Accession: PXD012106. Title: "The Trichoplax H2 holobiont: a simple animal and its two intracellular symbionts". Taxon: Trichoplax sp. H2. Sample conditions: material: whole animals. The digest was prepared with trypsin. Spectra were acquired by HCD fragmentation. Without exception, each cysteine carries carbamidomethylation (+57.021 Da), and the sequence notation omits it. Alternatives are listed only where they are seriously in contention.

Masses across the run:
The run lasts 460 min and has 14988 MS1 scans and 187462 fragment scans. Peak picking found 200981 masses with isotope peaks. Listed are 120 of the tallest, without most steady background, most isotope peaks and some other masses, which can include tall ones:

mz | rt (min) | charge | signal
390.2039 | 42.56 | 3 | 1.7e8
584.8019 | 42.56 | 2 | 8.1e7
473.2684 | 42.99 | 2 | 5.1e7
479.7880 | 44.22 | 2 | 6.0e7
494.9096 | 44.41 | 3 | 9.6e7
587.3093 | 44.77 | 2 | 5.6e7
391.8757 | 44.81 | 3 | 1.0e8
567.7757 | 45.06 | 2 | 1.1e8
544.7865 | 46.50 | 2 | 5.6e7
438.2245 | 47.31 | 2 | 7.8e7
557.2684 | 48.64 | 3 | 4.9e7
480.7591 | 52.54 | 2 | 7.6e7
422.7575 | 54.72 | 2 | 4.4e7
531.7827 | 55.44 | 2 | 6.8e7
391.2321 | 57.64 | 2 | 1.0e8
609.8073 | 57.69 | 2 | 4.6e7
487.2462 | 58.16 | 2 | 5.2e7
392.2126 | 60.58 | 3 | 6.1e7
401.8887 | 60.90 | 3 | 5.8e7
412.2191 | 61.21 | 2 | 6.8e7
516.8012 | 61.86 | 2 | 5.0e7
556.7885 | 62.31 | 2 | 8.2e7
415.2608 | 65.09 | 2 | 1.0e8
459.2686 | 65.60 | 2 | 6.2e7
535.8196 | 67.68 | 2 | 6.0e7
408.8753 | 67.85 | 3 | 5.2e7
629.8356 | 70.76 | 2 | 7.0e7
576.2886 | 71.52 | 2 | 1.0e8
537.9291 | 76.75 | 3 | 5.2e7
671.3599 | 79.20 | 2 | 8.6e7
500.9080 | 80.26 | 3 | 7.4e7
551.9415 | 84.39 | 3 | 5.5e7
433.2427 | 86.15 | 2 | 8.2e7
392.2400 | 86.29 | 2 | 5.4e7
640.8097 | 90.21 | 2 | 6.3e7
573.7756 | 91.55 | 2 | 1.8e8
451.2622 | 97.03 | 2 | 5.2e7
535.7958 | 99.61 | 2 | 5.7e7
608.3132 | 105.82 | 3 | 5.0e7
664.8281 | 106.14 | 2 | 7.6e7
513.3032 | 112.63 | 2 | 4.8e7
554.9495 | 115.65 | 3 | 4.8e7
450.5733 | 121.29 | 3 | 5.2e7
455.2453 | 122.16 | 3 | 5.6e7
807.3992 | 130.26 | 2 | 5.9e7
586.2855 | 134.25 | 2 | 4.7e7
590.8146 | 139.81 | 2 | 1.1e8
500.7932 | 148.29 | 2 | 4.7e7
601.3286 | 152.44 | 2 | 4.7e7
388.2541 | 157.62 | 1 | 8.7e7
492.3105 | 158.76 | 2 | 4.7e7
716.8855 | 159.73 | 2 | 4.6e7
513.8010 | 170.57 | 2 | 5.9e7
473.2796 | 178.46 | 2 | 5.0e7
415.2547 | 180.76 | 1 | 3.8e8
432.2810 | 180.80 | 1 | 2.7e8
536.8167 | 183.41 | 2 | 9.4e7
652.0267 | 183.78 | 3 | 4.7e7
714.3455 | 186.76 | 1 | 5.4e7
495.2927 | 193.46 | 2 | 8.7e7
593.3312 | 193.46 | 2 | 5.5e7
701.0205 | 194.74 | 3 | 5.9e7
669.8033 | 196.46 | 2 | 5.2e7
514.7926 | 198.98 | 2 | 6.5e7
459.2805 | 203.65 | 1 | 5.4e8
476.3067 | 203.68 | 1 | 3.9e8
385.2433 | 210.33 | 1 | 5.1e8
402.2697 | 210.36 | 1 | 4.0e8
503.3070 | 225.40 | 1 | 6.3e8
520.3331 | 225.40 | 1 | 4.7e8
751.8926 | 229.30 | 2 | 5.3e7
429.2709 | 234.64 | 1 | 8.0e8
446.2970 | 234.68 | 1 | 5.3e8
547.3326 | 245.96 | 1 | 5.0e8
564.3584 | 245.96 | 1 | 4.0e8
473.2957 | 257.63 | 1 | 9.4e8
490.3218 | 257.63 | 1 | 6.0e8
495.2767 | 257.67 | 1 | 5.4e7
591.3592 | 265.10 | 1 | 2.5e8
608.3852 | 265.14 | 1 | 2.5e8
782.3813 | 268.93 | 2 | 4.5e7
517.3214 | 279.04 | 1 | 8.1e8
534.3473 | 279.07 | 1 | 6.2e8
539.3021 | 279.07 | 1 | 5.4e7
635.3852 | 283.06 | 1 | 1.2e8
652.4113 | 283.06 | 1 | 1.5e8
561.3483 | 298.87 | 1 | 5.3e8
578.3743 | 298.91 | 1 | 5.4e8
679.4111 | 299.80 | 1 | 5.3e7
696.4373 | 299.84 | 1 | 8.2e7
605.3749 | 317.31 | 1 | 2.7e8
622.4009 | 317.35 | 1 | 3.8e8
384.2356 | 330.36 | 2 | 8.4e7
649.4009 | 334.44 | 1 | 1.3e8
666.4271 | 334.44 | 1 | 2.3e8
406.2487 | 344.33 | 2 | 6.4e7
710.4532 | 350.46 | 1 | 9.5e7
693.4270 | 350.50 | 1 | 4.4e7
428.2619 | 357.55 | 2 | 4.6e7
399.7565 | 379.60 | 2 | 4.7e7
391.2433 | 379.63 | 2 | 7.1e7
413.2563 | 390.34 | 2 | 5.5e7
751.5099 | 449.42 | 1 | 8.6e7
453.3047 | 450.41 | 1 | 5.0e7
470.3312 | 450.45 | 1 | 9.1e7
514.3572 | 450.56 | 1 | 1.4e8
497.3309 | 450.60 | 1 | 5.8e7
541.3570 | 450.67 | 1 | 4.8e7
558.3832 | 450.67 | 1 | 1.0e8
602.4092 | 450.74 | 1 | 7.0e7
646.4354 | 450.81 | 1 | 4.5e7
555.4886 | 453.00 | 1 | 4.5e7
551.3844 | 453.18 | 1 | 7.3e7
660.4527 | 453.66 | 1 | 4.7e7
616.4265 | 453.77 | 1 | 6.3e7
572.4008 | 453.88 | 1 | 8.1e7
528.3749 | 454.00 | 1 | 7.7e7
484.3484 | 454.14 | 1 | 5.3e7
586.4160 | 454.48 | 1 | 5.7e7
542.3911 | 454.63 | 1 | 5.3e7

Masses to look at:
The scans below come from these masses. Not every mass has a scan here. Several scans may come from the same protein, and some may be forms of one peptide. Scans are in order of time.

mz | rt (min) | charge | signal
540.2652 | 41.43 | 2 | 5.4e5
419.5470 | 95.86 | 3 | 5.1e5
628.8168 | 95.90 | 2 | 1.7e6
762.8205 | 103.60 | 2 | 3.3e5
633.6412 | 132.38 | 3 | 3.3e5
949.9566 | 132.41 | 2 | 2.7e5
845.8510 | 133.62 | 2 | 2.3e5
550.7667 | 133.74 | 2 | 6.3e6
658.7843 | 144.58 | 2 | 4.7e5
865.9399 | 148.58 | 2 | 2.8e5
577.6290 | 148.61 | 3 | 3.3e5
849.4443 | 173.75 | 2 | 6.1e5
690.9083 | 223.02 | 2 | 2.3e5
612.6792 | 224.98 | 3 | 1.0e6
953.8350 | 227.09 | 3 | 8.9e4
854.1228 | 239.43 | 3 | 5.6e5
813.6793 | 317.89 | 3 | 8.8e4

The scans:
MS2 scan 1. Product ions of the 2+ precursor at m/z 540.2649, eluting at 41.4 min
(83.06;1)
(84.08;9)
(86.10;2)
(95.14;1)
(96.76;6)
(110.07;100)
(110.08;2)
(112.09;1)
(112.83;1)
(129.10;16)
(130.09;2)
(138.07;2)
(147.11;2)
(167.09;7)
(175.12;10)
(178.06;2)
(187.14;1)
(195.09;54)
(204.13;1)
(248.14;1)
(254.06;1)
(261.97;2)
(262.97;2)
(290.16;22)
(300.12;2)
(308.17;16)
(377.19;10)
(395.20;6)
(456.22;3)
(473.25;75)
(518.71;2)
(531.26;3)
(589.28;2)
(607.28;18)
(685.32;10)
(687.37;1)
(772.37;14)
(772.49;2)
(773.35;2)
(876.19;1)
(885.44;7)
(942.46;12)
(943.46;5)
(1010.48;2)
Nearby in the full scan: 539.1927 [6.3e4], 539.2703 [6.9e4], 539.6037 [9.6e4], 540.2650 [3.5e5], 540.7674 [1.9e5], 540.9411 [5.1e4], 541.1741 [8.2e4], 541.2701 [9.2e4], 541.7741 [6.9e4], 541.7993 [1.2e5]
Suggested sequence: HGISPDPNSR (99%)
Marked peaks: 110.07 is imm. H; 473.25 is y(4); 195.09 is b(2); 290.16 is b(3)-H2O; 607.28 is b(6); 308.17 is b(3); 772.37 is y(7); 942.46 is y(9); 685.32 is y(6); 377.19 is b(4)-H2O; 175.12 is y(1); 167.09 is a(2); 885.44 is y(8); 395.20 is b(4); 531.26 is prec-H2O^2+; 456.22 is y(4)-NH3; 589.28 is b(6)-H2O; 86.10 is imm. L/I; 300.12 is int(SPD); 112.09 is imm. R-NH3

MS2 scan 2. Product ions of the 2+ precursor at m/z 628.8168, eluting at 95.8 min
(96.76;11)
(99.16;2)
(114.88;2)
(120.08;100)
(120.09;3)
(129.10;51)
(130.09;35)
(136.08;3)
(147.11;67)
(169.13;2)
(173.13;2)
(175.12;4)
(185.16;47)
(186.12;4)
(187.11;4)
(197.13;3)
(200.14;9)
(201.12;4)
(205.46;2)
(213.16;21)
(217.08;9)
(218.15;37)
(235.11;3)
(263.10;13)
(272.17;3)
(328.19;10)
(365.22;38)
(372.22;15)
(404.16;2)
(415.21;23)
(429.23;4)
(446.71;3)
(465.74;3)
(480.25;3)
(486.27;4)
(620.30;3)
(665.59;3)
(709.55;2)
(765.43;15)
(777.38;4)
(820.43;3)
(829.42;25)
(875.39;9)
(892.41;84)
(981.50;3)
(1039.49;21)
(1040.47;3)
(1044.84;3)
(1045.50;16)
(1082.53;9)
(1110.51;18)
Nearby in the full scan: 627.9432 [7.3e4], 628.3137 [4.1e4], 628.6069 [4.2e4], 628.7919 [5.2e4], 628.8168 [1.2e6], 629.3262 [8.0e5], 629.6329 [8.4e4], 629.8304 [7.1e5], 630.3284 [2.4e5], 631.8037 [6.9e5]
Suggested sequence: RVTGSEFDFAK (90%)
Marked peaks: 120.08 is imm. F; 892.41 is b(8); 147.11 is y(1); 129.10 is y(1)-H2O; 365.22 is y(3); 218.15 is y(2); 130.09 is y(1)-NH3; 1039.49 is b(9); 1110.51 is b(10); 263.10 is int(FD); 875.39 is b(8)-NH3; 1082.53 is y(10)-H2O; 217.08 is int(SE); 200.14 is y(2)-H2O; 201.12 is y(2)-NH3; 777.38 is b(7); 235.11 is int(FD-CO); 480.25 is y(4); 620.30 is prec-NH3^2+; 446.71 is b(8)^2+
Looks chimeric with: IVDTPM[+15.9949]VNPGAK [z=2] - 213.16 is b(2); 328.19 is b(3); 372.22 is y(4); 429.23 is b(4); 486.27 is y(5); 829.42 is y(8); 1045.50 is y(10)

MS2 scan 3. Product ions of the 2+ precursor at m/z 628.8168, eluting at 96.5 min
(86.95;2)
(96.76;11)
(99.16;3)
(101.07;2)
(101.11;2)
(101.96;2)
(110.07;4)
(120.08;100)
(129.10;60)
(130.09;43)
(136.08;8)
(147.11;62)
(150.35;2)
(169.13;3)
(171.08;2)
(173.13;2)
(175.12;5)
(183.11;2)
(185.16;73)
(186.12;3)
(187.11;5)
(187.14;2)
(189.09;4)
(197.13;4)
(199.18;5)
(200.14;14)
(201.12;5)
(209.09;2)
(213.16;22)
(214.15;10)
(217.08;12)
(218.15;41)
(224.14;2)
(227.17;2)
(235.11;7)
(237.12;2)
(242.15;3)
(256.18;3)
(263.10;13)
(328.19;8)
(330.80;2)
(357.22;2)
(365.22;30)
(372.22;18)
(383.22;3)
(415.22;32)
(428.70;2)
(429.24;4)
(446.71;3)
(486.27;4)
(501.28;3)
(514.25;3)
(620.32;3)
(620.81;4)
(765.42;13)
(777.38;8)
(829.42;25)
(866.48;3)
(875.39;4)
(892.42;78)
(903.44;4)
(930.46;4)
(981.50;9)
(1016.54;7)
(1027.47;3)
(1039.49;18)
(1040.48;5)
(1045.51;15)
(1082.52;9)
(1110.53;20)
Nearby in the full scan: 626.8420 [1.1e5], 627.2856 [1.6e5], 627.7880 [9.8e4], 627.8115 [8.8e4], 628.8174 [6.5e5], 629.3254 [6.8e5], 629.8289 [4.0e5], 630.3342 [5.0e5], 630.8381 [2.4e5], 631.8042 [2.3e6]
Same precursor as scan 2. Shared peaks include scan 2's b(7), b(8), b(8)^2+, b(9), b(10), y(1), y(2) and y(3).
Suggested sequence: RVTGSEFDFAK (99%)
Marked peaks: 120.08 is imm. F; 892.42 is b(8); 147.11 is y(1); 129.10 is y(1)-H2O; 130.09 is y(1)-NH3; 218.15 is y(2); 365.22 is y(3); 1110.53 is b(10); 1039.49 is b(9); 200.14 is y(2)-H2O; 263.10 is int(FD); 217.08 is int(SE); 1082.52 is y(10)-H2O; 777.38 is b(7); 235.11 is int(FD-CO); 201.12 is y(2)-NH3; 875.39 is b(8)-NH3; 189.09 is int(SE-CO); 446.71 is b(8)^2+; 256.18 is b(2); 501.28 is b(5); 357.22 is b(3); 101.11 is imm. K

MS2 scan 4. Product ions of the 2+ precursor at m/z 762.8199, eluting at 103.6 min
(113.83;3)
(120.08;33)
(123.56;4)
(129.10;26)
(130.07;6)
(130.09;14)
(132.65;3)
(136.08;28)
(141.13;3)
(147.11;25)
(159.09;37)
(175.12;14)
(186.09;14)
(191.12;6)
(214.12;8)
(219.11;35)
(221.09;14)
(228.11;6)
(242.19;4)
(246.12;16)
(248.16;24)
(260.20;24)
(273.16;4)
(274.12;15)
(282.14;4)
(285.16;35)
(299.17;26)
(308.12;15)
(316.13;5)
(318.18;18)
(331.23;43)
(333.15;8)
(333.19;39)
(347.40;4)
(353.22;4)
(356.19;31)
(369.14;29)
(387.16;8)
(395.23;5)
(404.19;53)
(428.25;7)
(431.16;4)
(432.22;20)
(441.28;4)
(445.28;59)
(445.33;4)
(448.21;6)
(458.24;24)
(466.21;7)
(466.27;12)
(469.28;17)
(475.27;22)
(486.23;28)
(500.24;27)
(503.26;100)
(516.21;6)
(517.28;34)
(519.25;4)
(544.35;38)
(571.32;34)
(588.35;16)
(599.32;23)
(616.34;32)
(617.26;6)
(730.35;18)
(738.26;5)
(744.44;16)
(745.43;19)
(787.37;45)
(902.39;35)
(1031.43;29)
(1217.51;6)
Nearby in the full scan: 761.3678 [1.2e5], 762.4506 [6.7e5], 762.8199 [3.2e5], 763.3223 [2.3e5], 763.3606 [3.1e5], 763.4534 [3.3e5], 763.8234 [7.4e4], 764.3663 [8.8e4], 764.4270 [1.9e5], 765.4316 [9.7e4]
Suggested sequence: YGSWEDGPNADGTR (99%)
Marked peaks: 787.37 is y(8); 333.19 is y(3); 159.09 is imm. W; 902.39 is y(9); 1031.43 is y(10); 136.08 is imm. Y; 730.35 is y(7); 308.12 is b(3); 221.09 is b(2); 175.12 is y(1); 448.21 is y(4); 1217.51 is y(11); 738.26 is b(6); 519.25 is y(5)

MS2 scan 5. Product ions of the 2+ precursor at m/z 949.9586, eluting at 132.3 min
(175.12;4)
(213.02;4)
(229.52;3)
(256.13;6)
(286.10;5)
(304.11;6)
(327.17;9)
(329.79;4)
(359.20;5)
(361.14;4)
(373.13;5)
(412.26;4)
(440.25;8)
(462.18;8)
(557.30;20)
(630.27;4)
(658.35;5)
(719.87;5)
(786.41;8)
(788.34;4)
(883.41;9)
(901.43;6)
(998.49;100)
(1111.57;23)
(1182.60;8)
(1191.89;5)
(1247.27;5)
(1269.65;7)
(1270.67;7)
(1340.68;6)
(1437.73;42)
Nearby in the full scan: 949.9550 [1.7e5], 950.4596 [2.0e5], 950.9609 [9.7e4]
Suggested sequence: ASSDTPASALPDQTPTPSR (99%)
Marked peaks: 998.49 is b(11); 1437.73 is y(14); 1111.57 is y(10); 557.30 is y(5); 327.17 is int(QTP); 883.41 is b(10)-H2O; 440.25 is int(PASAL); 1182.60 is y(11); 462.18 is b(5); 786.41 is y(7); 1269.65 is y(12); 901.43 is b(10); 256.13 is int(PAS); 1340.68 is y(13); 304.11 is int(SDT); 286.10 is int(SDT-H2O); 359.20 is y(3); 658.35 is y(6); 361.14 is b(4); 788.34 is b(9); 630.27 is b(7); 175.12 is y(1)

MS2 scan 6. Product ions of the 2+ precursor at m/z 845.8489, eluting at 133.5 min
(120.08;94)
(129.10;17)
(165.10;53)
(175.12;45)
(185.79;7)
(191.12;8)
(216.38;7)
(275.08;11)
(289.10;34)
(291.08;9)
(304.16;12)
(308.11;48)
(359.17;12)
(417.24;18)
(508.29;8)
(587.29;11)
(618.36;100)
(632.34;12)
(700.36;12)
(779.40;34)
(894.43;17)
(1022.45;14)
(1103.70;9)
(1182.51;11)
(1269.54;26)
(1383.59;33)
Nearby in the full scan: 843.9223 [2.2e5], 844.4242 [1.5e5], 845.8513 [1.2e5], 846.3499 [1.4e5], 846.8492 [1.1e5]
Suggested sequence: FCNSCQDFSQIER (99%)
Marked peaks: 120.08 is imm. F; 308.11 is b(2); 175.12 is y(1); 779.40 is y(6); 289.10 is int(CQ); 1383.59 is y(11); 1269.54 is y(10); 417.24 is y(3); 894.43 is y(7); 632.34 is y(5); 304.16 is y(2); 275.08 is int(CN); 1182.51 is y(9)

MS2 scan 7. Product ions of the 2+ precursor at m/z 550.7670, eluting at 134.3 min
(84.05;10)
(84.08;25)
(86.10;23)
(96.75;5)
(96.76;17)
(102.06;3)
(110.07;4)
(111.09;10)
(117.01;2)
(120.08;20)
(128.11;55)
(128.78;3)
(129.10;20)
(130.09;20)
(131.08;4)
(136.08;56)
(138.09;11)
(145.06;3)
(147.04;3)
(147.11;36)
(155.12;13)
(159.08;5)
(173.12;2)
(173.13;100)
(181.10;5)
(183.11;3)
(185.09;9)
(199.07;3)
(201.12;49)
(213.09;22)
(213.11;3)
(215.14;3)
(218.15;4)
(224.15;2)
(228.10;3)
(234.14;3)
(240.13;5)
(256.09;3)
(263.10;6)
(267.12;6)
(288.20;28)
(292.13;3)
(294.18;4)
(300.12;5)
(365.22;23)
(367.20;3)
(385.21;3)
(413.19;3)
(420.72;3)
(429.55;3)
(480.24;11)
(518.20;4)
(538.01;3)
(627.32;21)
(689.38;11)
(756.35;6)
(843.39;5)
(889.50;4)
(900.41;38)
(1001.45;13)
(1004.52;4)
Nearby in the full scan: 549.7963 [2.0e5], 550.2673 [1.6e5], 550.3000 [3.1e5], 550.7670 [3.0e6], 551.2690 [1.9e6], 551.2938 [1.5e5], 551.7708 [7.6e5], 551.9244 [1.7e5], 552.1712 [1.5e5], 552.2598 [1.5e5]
Against scan 2, this peptide measures about 156.10 Da lighter. The peaks in common include that scan's y(1), y(2), y(3) and y(4).
Suggested sequence: VTGSEFDFAK (99%)
Marked peaks: 173.13 is a(2); 201.12 is b(2); 900.41 is y(8); 147.11 is y(1); 84.08 is imm. K-NH3; 365.22 is y(3); 627.32 is y(5); 129.10 is y(1)-H2O; 120.08 is imm. F; 130.09 is y(1)-NH3; 1001.45 is y(9); 480.24 is y(4); 84.05 is imm. E-H2O; 756.35 is y(6); 263.10 is int(FD); 240.13 is b(3)-H2O; 159.08 is int(TG); 843.39 is y(7); 131.08 is int(TG-CO); 218.15 is y(2); 102.06 is imm. E; 413.19 is y(7)-H2O^2+; 183.11 is b(2)-H2O; 145.06 is int(GS)

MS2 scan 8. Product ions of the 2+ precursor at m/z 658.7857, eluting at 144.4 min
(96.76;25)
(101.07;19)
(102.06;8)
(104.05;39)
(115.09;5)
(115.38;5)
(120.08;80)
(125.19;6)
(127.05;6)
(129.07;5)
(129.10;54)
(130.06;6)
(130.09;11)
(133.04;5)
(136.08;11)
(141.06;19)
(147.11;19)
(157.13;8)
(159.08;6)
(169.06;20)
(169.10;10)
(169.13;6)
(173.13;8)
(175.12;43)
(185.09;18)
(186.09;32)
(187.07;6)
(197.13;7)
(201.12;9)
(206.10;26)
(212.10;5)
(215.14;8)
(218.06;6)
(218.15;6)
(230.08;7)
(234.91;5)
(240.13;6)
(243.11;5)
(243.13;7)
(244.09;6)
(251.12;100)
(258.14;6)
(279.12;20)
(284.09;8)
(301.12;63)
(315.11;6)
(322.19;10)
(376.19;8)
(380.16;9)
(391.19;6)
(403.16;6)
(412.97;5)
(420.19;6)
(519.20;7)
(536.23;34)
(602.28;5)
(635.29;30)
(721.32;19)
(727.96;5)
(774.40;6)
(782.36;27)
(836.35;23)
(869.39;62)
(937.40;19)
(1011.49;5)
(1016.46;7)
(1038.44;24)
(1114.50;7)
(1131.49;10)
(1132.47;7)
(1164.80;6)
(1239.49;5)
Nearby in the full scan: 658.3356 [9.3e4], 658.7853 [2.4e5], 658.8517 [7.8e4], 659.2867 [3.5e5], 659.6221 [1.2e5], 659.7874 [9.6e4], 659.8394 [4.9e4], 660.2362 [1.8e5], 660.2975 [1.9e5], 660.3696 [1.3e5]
Suggested sequence: ANDFSFVCSNR (99%)
Marked peaks: 120.08 is imm. F; 301.12 is b(3); 869.39 is y(7); 175.12 is y(1); 536.23 is y(4); 186.09 is b(2); 635.29 is y(5); 782.36 is y(6); 169.06 is b(2)-NH3; 1131.49 is y(9); 376.19 is y(3); 284.09 is b(3)-NH3; 519.20 is y(4)-NH3; 1016.46 is y(8); 133.04 is imm. C(cam)

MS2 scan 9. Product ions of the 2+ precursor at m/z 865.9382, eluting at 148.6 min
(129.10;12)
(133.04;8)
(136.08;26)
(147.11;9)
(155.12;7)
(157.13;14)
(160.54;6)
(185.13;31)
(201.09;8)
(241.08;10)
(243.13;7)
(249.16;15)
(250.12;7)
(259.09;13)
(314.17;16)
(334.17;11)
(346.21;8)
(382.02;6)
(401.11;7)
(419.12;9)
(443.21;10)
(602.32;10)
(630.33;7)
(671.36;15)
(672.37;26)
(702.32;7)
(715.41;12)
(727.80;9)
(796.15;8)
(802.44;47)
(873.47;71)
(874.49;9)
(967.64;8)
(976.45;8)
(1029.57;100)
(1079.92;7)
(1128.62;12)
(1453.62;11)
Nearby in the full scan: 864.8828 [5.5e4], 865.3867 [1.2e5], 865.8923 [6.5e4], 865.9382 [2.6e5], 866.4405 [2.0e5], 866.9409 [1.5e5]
Suggested sequence: LAEECVGVASLQQQAK (99%)
Marked peaks: 1029.57 is y(10); 873.47 is y(8); 802.44 is y(7); 185.13 is b(2); 314.17 is b(3); 157.13 is a(2); 259.09 is int(EE); 715.41 is y(6); 129.10 is y(1)-H2O; 1128.62 is y(11); 241.08 is int(EE-H2O); 602.32 is y(5); 443.21 is b(4); 147.11 is y(1); 419.12 is int(EEC); 133.04 is imm. C(cam); 346.21 is y(3); 201.09 is int(AE); 401.11 is int(EEC-H2O)

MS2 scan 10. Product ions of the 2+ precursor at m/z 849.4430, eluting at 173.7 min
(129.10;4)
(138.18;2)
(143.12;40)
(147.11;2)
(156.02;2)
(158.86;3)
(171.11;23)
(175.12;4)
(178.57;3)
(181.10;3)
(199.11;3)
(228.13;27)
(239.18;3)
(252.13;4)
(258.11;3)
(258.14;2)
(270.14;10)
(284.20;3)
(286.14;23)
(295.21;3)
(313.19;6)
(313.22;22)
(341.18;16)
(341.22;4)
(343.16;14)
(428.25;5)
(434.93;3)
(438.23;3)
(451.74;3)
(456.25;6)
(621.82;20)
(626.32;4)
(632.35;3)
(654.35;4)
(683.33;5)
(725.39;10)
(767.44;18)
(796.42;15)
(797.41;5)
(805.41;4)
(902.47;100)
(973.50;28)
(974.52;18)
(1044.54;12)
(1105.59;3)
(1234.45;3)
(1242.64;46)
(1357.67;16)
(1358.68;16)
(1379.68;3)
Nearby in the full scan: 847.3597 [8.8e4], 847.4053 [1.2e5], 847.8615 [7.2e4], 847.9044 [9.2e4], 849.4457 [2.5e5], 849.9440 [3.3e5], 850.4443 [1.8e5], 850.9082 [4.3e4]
Suggested sequence: GLGIDPTAAPGSGSQITR (99%)
Marked peaks: 902.47 is y(9); 1242.64 is y(13); 143.12 is a(2); 973.50 is y(10); 228.13 is b(3); 171.11 is b(2); 286.14 is int(GID); 313.22 is a(4); 621.82 is y(13)^2+; 341.18 is int(PTAA); 1357.67 is y(14); 796.42 is b(9); 1044.54 is y(11); 270.14 is int(PTA); 725.39 is b(8); 456.25 is b(5); 428.25 is a(5); 252.13 is int(PTA-H2O); 341.22 is b(4); 175.12 is y(1); 805.41 is y(8); 654.35 is b(7); 199.11 is int(PT); 438.23 is b(5)-H2O; 284.20 is int(LGI); 181.10 is int(PT-H2O); 451.74 is y(9)^2+

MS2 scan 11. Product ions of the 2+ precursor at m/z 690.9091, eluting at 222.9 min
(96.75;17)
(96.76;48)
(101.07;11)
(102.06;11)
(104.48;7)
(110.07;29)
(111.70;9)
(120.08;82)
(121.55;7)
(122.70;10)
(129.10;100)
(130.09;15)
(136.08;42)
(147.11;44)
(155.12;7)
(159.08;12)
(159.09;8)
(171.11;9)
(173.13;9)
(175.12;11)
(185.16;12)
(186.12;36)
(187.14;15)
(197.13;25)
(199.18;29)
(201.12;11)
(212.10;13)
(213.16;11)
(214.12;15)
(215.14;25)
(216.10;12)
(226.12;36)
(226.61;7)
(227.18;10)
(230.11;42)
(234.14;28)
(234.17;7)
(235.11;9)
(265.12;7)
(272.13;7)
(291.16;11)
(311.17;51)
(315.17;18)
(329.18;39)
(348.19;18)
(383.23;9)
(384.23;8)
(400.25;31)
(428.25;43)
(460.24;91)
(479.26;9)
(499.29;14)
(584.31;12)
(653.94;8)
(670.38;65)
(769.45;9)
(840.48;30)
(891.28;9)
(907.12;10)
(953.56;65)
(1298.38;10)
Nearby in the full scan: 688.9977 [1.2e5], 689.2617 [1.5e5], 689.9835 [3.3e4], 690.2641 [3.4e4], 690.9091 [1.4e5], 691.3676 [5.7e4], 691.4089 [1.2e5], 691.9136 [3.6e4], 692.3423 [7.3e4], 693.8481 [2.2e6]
Suggested sequence: ITNVIAVPLPESK (99%)
Marked peaks: 129.10 is y(1)-H2O; 460.24 is y(4); 953.56 is y(9); 670.38 is y(6); 311.17 is b(3)-H2O; 147.11 is y(1); 428.25 is b(4); 329.18 is b(3); 400.25 is a(4); 840.48 is y(8); 234.14 is y(2); 215.14 is b(2); 197.13 is b(2)-H2O; 315.17 is int(TNV); 187.14 is a(2); 130.09 is y(1)-NH3; 102.06 is imm. E; 769.45 is y(7)

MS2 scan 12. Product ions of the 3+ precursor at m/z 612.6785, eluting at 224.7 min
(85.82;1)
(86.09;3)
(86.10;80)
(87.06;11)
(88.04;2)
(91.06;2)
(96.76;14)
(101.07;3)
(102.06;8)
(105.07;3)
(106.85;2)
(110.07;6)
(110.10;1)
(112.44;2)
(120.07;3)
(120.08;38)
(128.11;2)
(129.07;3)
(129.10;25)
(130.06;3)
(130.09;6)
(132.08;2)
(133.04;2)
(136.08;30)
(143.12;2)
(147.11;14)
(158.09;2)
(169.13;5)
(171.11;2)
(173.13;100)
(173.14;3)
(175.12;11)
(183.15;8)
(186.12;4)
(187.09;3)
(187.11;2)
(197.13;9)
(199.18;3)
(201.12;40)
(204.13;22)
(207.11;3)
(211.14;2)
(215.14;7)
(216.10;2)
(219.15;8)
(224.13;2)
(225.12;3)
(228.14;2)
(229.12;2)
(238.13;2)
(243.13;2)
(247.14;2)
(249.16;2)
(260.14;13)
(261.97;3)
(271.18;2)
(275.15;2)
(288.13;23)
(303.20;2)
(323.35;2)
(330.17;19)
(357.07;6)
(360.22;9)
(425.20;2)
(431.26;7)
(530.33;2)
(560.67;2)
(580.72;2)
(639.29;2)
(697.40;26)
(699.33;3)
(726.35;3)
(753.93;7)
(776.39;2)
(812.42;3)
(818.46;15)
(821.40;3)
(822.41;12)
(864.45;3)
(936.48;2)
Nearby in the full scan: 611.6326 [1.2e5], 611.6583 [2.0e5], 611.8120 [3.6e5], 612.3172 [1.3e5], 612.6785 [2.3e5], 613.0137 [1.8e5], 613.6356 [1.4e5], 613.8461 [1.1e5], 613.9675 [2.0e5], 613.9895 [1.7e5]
Suggested sequence: SLEIPRPIEGVDVAGVGK (99%)
Marked peaks: 173.13 is a(2); 86.10 is imm. L/I; 201.12 is b(2); 697.40 is y(14)^2+; 129.10 is y(1)-H2O; 204.13 is y(2); 330.17 is b(3); 818.46 is y(16)^2+; 147.11 is y(1); 360.22 is y(4); 102.06 is imm. E; 183.15 is int(IP-CO); 753.93 is y(15)^2+; 215.14 is int(LE-CO); 431.26 is y(5); 130.09 is y(1)-NH3; 186.12 is y(2)-H2O; 101.07 is int(AG-CO); 129.07 is int(AG); 225.12 is int(LE-H2O); 211.14 is int(IP); 303.20 is y(3); 88.04 is imm. D; 243.13 is int(LE); 530.33 is y(6); 171.11 is int(VA); 143.12 is int(VA-CO); 228.14 is int(VAG); 187.11 is y(2)-NH3

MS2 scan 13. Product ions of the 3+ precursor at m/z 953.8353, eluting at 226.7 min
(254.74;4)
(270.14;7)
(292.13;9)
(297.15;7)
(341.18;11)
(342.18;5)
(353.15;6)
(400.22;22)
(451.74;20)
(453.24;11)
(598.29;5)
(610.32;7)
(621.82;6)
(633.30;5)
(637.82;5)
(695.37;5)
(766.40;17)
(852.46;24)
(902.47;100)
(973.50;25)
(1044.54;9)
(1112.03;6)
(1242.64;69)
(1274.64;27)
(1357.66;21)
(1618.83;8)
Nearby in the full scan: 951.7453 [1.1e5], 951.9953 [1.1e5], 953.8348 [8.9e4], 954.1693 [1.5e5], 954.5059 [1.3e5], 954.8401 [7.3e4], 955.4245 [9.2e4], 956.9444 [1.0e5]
Compared with scan 10, the neutral mass is about 1161.61 Da heavier. Shared peaks include scan 10's y(9), y(9)^2+, y(10), y(11), y(13), y(13)^2+ and y(14).
Suggested sequence: DGKVPAQGVPAAAGLGIDPTAAPGSGSQITR (90%)
Marked peaks: 902.47 is y(9); 1242.64 is y(13); 973.50 is y(10); 852.46 is b(9); 400.22 is b(4); 1357.66 is y(14); 451.74 is y(9)^2+; 453.24 is int(PAQGV); 341.18 is int(PTAA); 1044.54 is y(11); 297.15 is int(PAQ); 270.14 is int(PTA); 610.32 is b(14)^2+; 621.82 is y(13)^2+

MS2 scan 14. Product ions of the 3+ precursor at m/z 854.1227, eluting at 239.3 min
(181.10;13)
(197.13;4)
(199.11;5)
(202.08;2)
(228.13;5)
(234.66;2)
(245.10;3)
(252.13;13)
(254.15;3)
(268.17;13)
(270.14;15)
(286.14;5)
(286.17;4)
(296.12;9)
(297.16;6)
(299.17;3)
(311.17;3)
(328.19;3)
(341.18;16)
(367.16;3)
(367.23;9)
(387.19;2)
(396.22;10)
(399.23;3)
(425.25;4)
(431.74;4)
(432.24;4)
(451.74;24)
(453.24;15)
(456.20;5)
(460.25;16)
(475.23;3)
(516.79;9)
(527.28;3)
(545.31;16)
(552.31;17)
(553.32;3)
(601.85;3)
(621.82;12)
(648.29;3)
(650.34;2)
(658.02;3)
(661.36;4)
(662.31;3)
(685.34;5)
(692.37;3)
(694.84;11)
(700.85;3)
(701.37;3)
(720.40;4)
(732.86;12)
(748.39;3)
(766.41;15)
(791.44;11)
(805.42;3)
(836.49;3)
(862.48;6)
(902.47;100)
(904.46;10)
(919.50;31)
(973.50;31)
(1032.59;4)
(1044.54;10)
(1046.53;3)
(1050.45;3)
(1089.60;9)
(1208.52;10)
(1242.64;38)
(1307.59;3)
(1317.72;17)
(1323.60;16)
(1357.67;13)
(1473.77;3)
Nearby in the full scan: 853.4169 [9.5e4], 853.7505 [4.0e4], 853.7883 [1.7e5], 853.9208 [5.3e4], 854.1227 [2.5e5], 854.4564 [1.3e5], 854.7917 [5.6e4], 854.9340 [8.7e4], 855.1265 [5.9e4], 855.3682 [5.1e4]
Suggested sequence: VPAQGVPAAAGLGIDPTAAPGSGSQITR at M+1 (90%); alternatively PVAQGVPAAAGLGIDPTAAPGSGSQITR at M+1 (5%)
Marked peaks, assuming the first: 902.47 is y(9); 1242.64 is y(13); 973.50 is y(10); 919.50 is b(11); 451.74 is y(9)^2+; 1317.72 is b(15); 552.31 is b(6); 341.18 is int(PTAA); 270.14 is int(PTA); 453.24 is b(5); 268.17 is b(3); 252.13 is int(PTA-H2O); 181.10 is int(PT-H2O); 1357.67 is y(14); 621.82 is y(13)^2+; 791.44 is b(9); 396.22 is b(4); 1044.54 is y(11); 1089.60 is b(13); 862.48 is b(10); 297.16 is int(PAQ); 199.11 is int(PT); 228.13 is int(GLG); 286.14 is int(GID); 1032.59 is b(12); 425.25 is a(5); 197.13 is b(2); 661.36 is y(6); 720.40 is b(8); 748.39 is y(7); 254.15 is int(GVP); 311.17 is int(PAAA); 299.17 is int(AGLG); 805.42 is y(8); 202.08 is int(GSG)

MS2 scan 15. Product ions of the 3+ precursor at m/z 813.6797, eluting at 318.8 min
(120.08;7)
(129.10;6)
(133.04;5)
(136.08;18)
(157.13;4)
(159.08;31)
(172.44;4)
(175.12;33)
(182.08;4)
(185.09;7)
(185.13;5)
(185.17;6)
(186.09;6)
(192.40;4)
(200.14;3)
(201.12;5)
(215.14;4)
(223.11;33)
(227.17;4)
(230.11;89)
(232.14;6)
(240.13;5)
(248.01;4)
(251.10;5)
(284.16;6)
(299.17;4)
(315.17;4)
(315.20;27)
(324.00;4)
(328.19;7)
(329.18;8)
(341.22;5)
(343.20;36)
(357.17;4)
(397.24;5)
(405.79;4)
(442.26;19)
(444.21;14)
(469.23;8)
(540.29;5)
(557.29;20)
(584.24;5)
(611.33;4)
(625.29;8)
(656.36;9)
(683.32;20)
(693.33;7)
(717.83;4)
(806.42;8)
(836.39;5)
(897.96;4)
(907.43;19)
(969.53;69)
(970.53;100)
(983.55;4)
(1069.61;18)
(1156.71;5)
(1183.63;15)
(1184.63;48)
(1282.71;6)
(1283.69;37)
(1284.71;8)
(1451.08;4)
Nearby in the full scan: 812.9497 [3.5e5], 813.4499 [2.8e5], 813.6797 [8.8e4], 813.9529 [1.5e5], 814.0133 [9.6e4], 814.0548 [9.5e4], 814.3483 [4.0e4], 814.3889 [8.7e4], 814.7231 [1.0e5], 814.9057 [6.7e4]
Suggested sequence: SYDATTHFETTCNDIVDMYR (90%)
Marked peaks: 223.11 is a(2); 175.12 is y(1); 683.32 is y(5); 136.08 is imm. Y; 469.23 is y(3); 120.08 is imm. F; 584.24 is y(4); 251.10 is b(2); 133.04 is imm. C(cam)
Looks chimeric with: TGAIVDVPVGEELLGR [z=2] - 159.08 is b(2); 230.11 is b(3); 232.14 is y(2); 343.20 is b(4); 442.26 is b(5); 557.29 is b(6); 656.36 is b(7); 969.53 is y(9); 1183.63 is y(11)

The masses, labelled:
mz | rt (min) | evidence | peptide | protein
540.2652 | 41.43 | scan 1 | HGISPDPNSR | Cleft lip and palate transmembrane protein 1 (B3RJJ1)
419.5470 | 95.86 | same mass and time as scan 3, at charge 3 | RVTGSEFDFAK | Rab GDP dissociation inhibitor (B3RUT3)
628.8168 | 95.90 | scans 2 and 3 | RVTGSEFDFAK | Rab GDP dissociation inhibitor (B3RUT3)
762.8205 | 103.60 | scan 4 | YGSWEDGPNADGTR | Cleft lip and palate transmembrane protein 1 (B3RJJ1)
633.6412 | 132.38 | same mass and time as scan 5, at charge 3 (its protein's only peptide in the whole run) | ASSDTPASALPDQTPTPSR | Cyclic AMP-dependent transcription factor ATF-2 (B3S8S4) (rests on one peptide)
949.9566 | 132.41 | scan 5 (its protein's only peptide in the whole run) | ASSDTPASALPDQTPTPSR | Cyclic AMP-dependent transcription factor ATF-2 (B3S8S4) (rests on one peptide)
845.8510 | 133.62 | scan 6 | FCNSCQDFSQIER | Nuclear pore complex protein Nup160 (B3SCB4)
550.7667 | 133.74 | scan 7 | VTGSEFDFAK | Rab GDP dissociation inhibitor (B3RUT3)
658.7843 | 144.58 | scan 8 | ANDFSFVCSNR | Nuclear pore complex protein Nup160 (B3SCB4)
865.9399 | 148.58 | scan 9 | LAEECVGVASLQQQAK | Nuclear pore complex protein Nup160 (B3SCB4)
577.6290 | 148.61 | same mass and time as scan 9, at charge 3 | LAEECVGVASLQQQAK | Nuclear pore complex protein Nup160 (B3SCB4)
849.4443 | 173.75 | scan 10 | GLGIDPTAAPGSGSQITR | Splicing factor U2AF subunit (B3RQ51)
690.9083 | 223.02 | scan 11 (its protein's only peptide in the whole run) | ITNVIAVPLPESK | Trafficking protein particle complex subunit 8 (B3RVA1) (rests on one peptide)
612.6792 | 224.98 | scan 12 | SLEIPRPIEGVDVAGVGK | Splicing factor U2AF subunit (B3RQ51)
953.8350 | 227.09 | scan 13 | DGKVPAQGVPAAAGLGIDPTAAPGSGSQITR | Splicing factor U2AF subunit (B3RQ51)
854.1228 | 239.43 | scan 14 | VPAQGVPAAAGLGIDPTAAPGSGSQITR at M+1 | Splicing factor U2AF subunit (B3RQ51)
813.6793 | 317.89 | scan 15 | SYDATTHFETTCNDIVDMYR | Rab GDP dissociation inhibitor (B3RUT3)

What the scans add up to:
- Scans 1 and 4: 2 peptides of Cleft lip and palate transmembrane protein 1 (TRIADDRAFT_49806, B3RJJ1, Trichoplax adhaerens). These scans cover residues 74-87 and 114-123 of its 527 residues.
- Scans 2, 3, 7 and 15: 3 peptides of Rab GDP dissociation inhibitor (TRIADDRAFT_35792, B3RUT3, Trichoplax adhaerens). These scans cover residues 402-432 of its 442 residues.
- Scans 6, 8 and 9: 3 peptides of Nuclear pore complex protein Nup160 (TRIADDRAFT_61911, B3SCB4, Trichoplax adhaerens). These scans cover residues 448-460, 997-1012 and 1152-1162 of its 1341 residues.
- Scans 10, 12, 13 and 14: 4 peptides of Splicing factor U2AF subunit (TRIADDRAFT_21652, B3RQ51, Trichoplax adhaerens). These scans cover residues 121-151 and 416-433 of its 476 residues.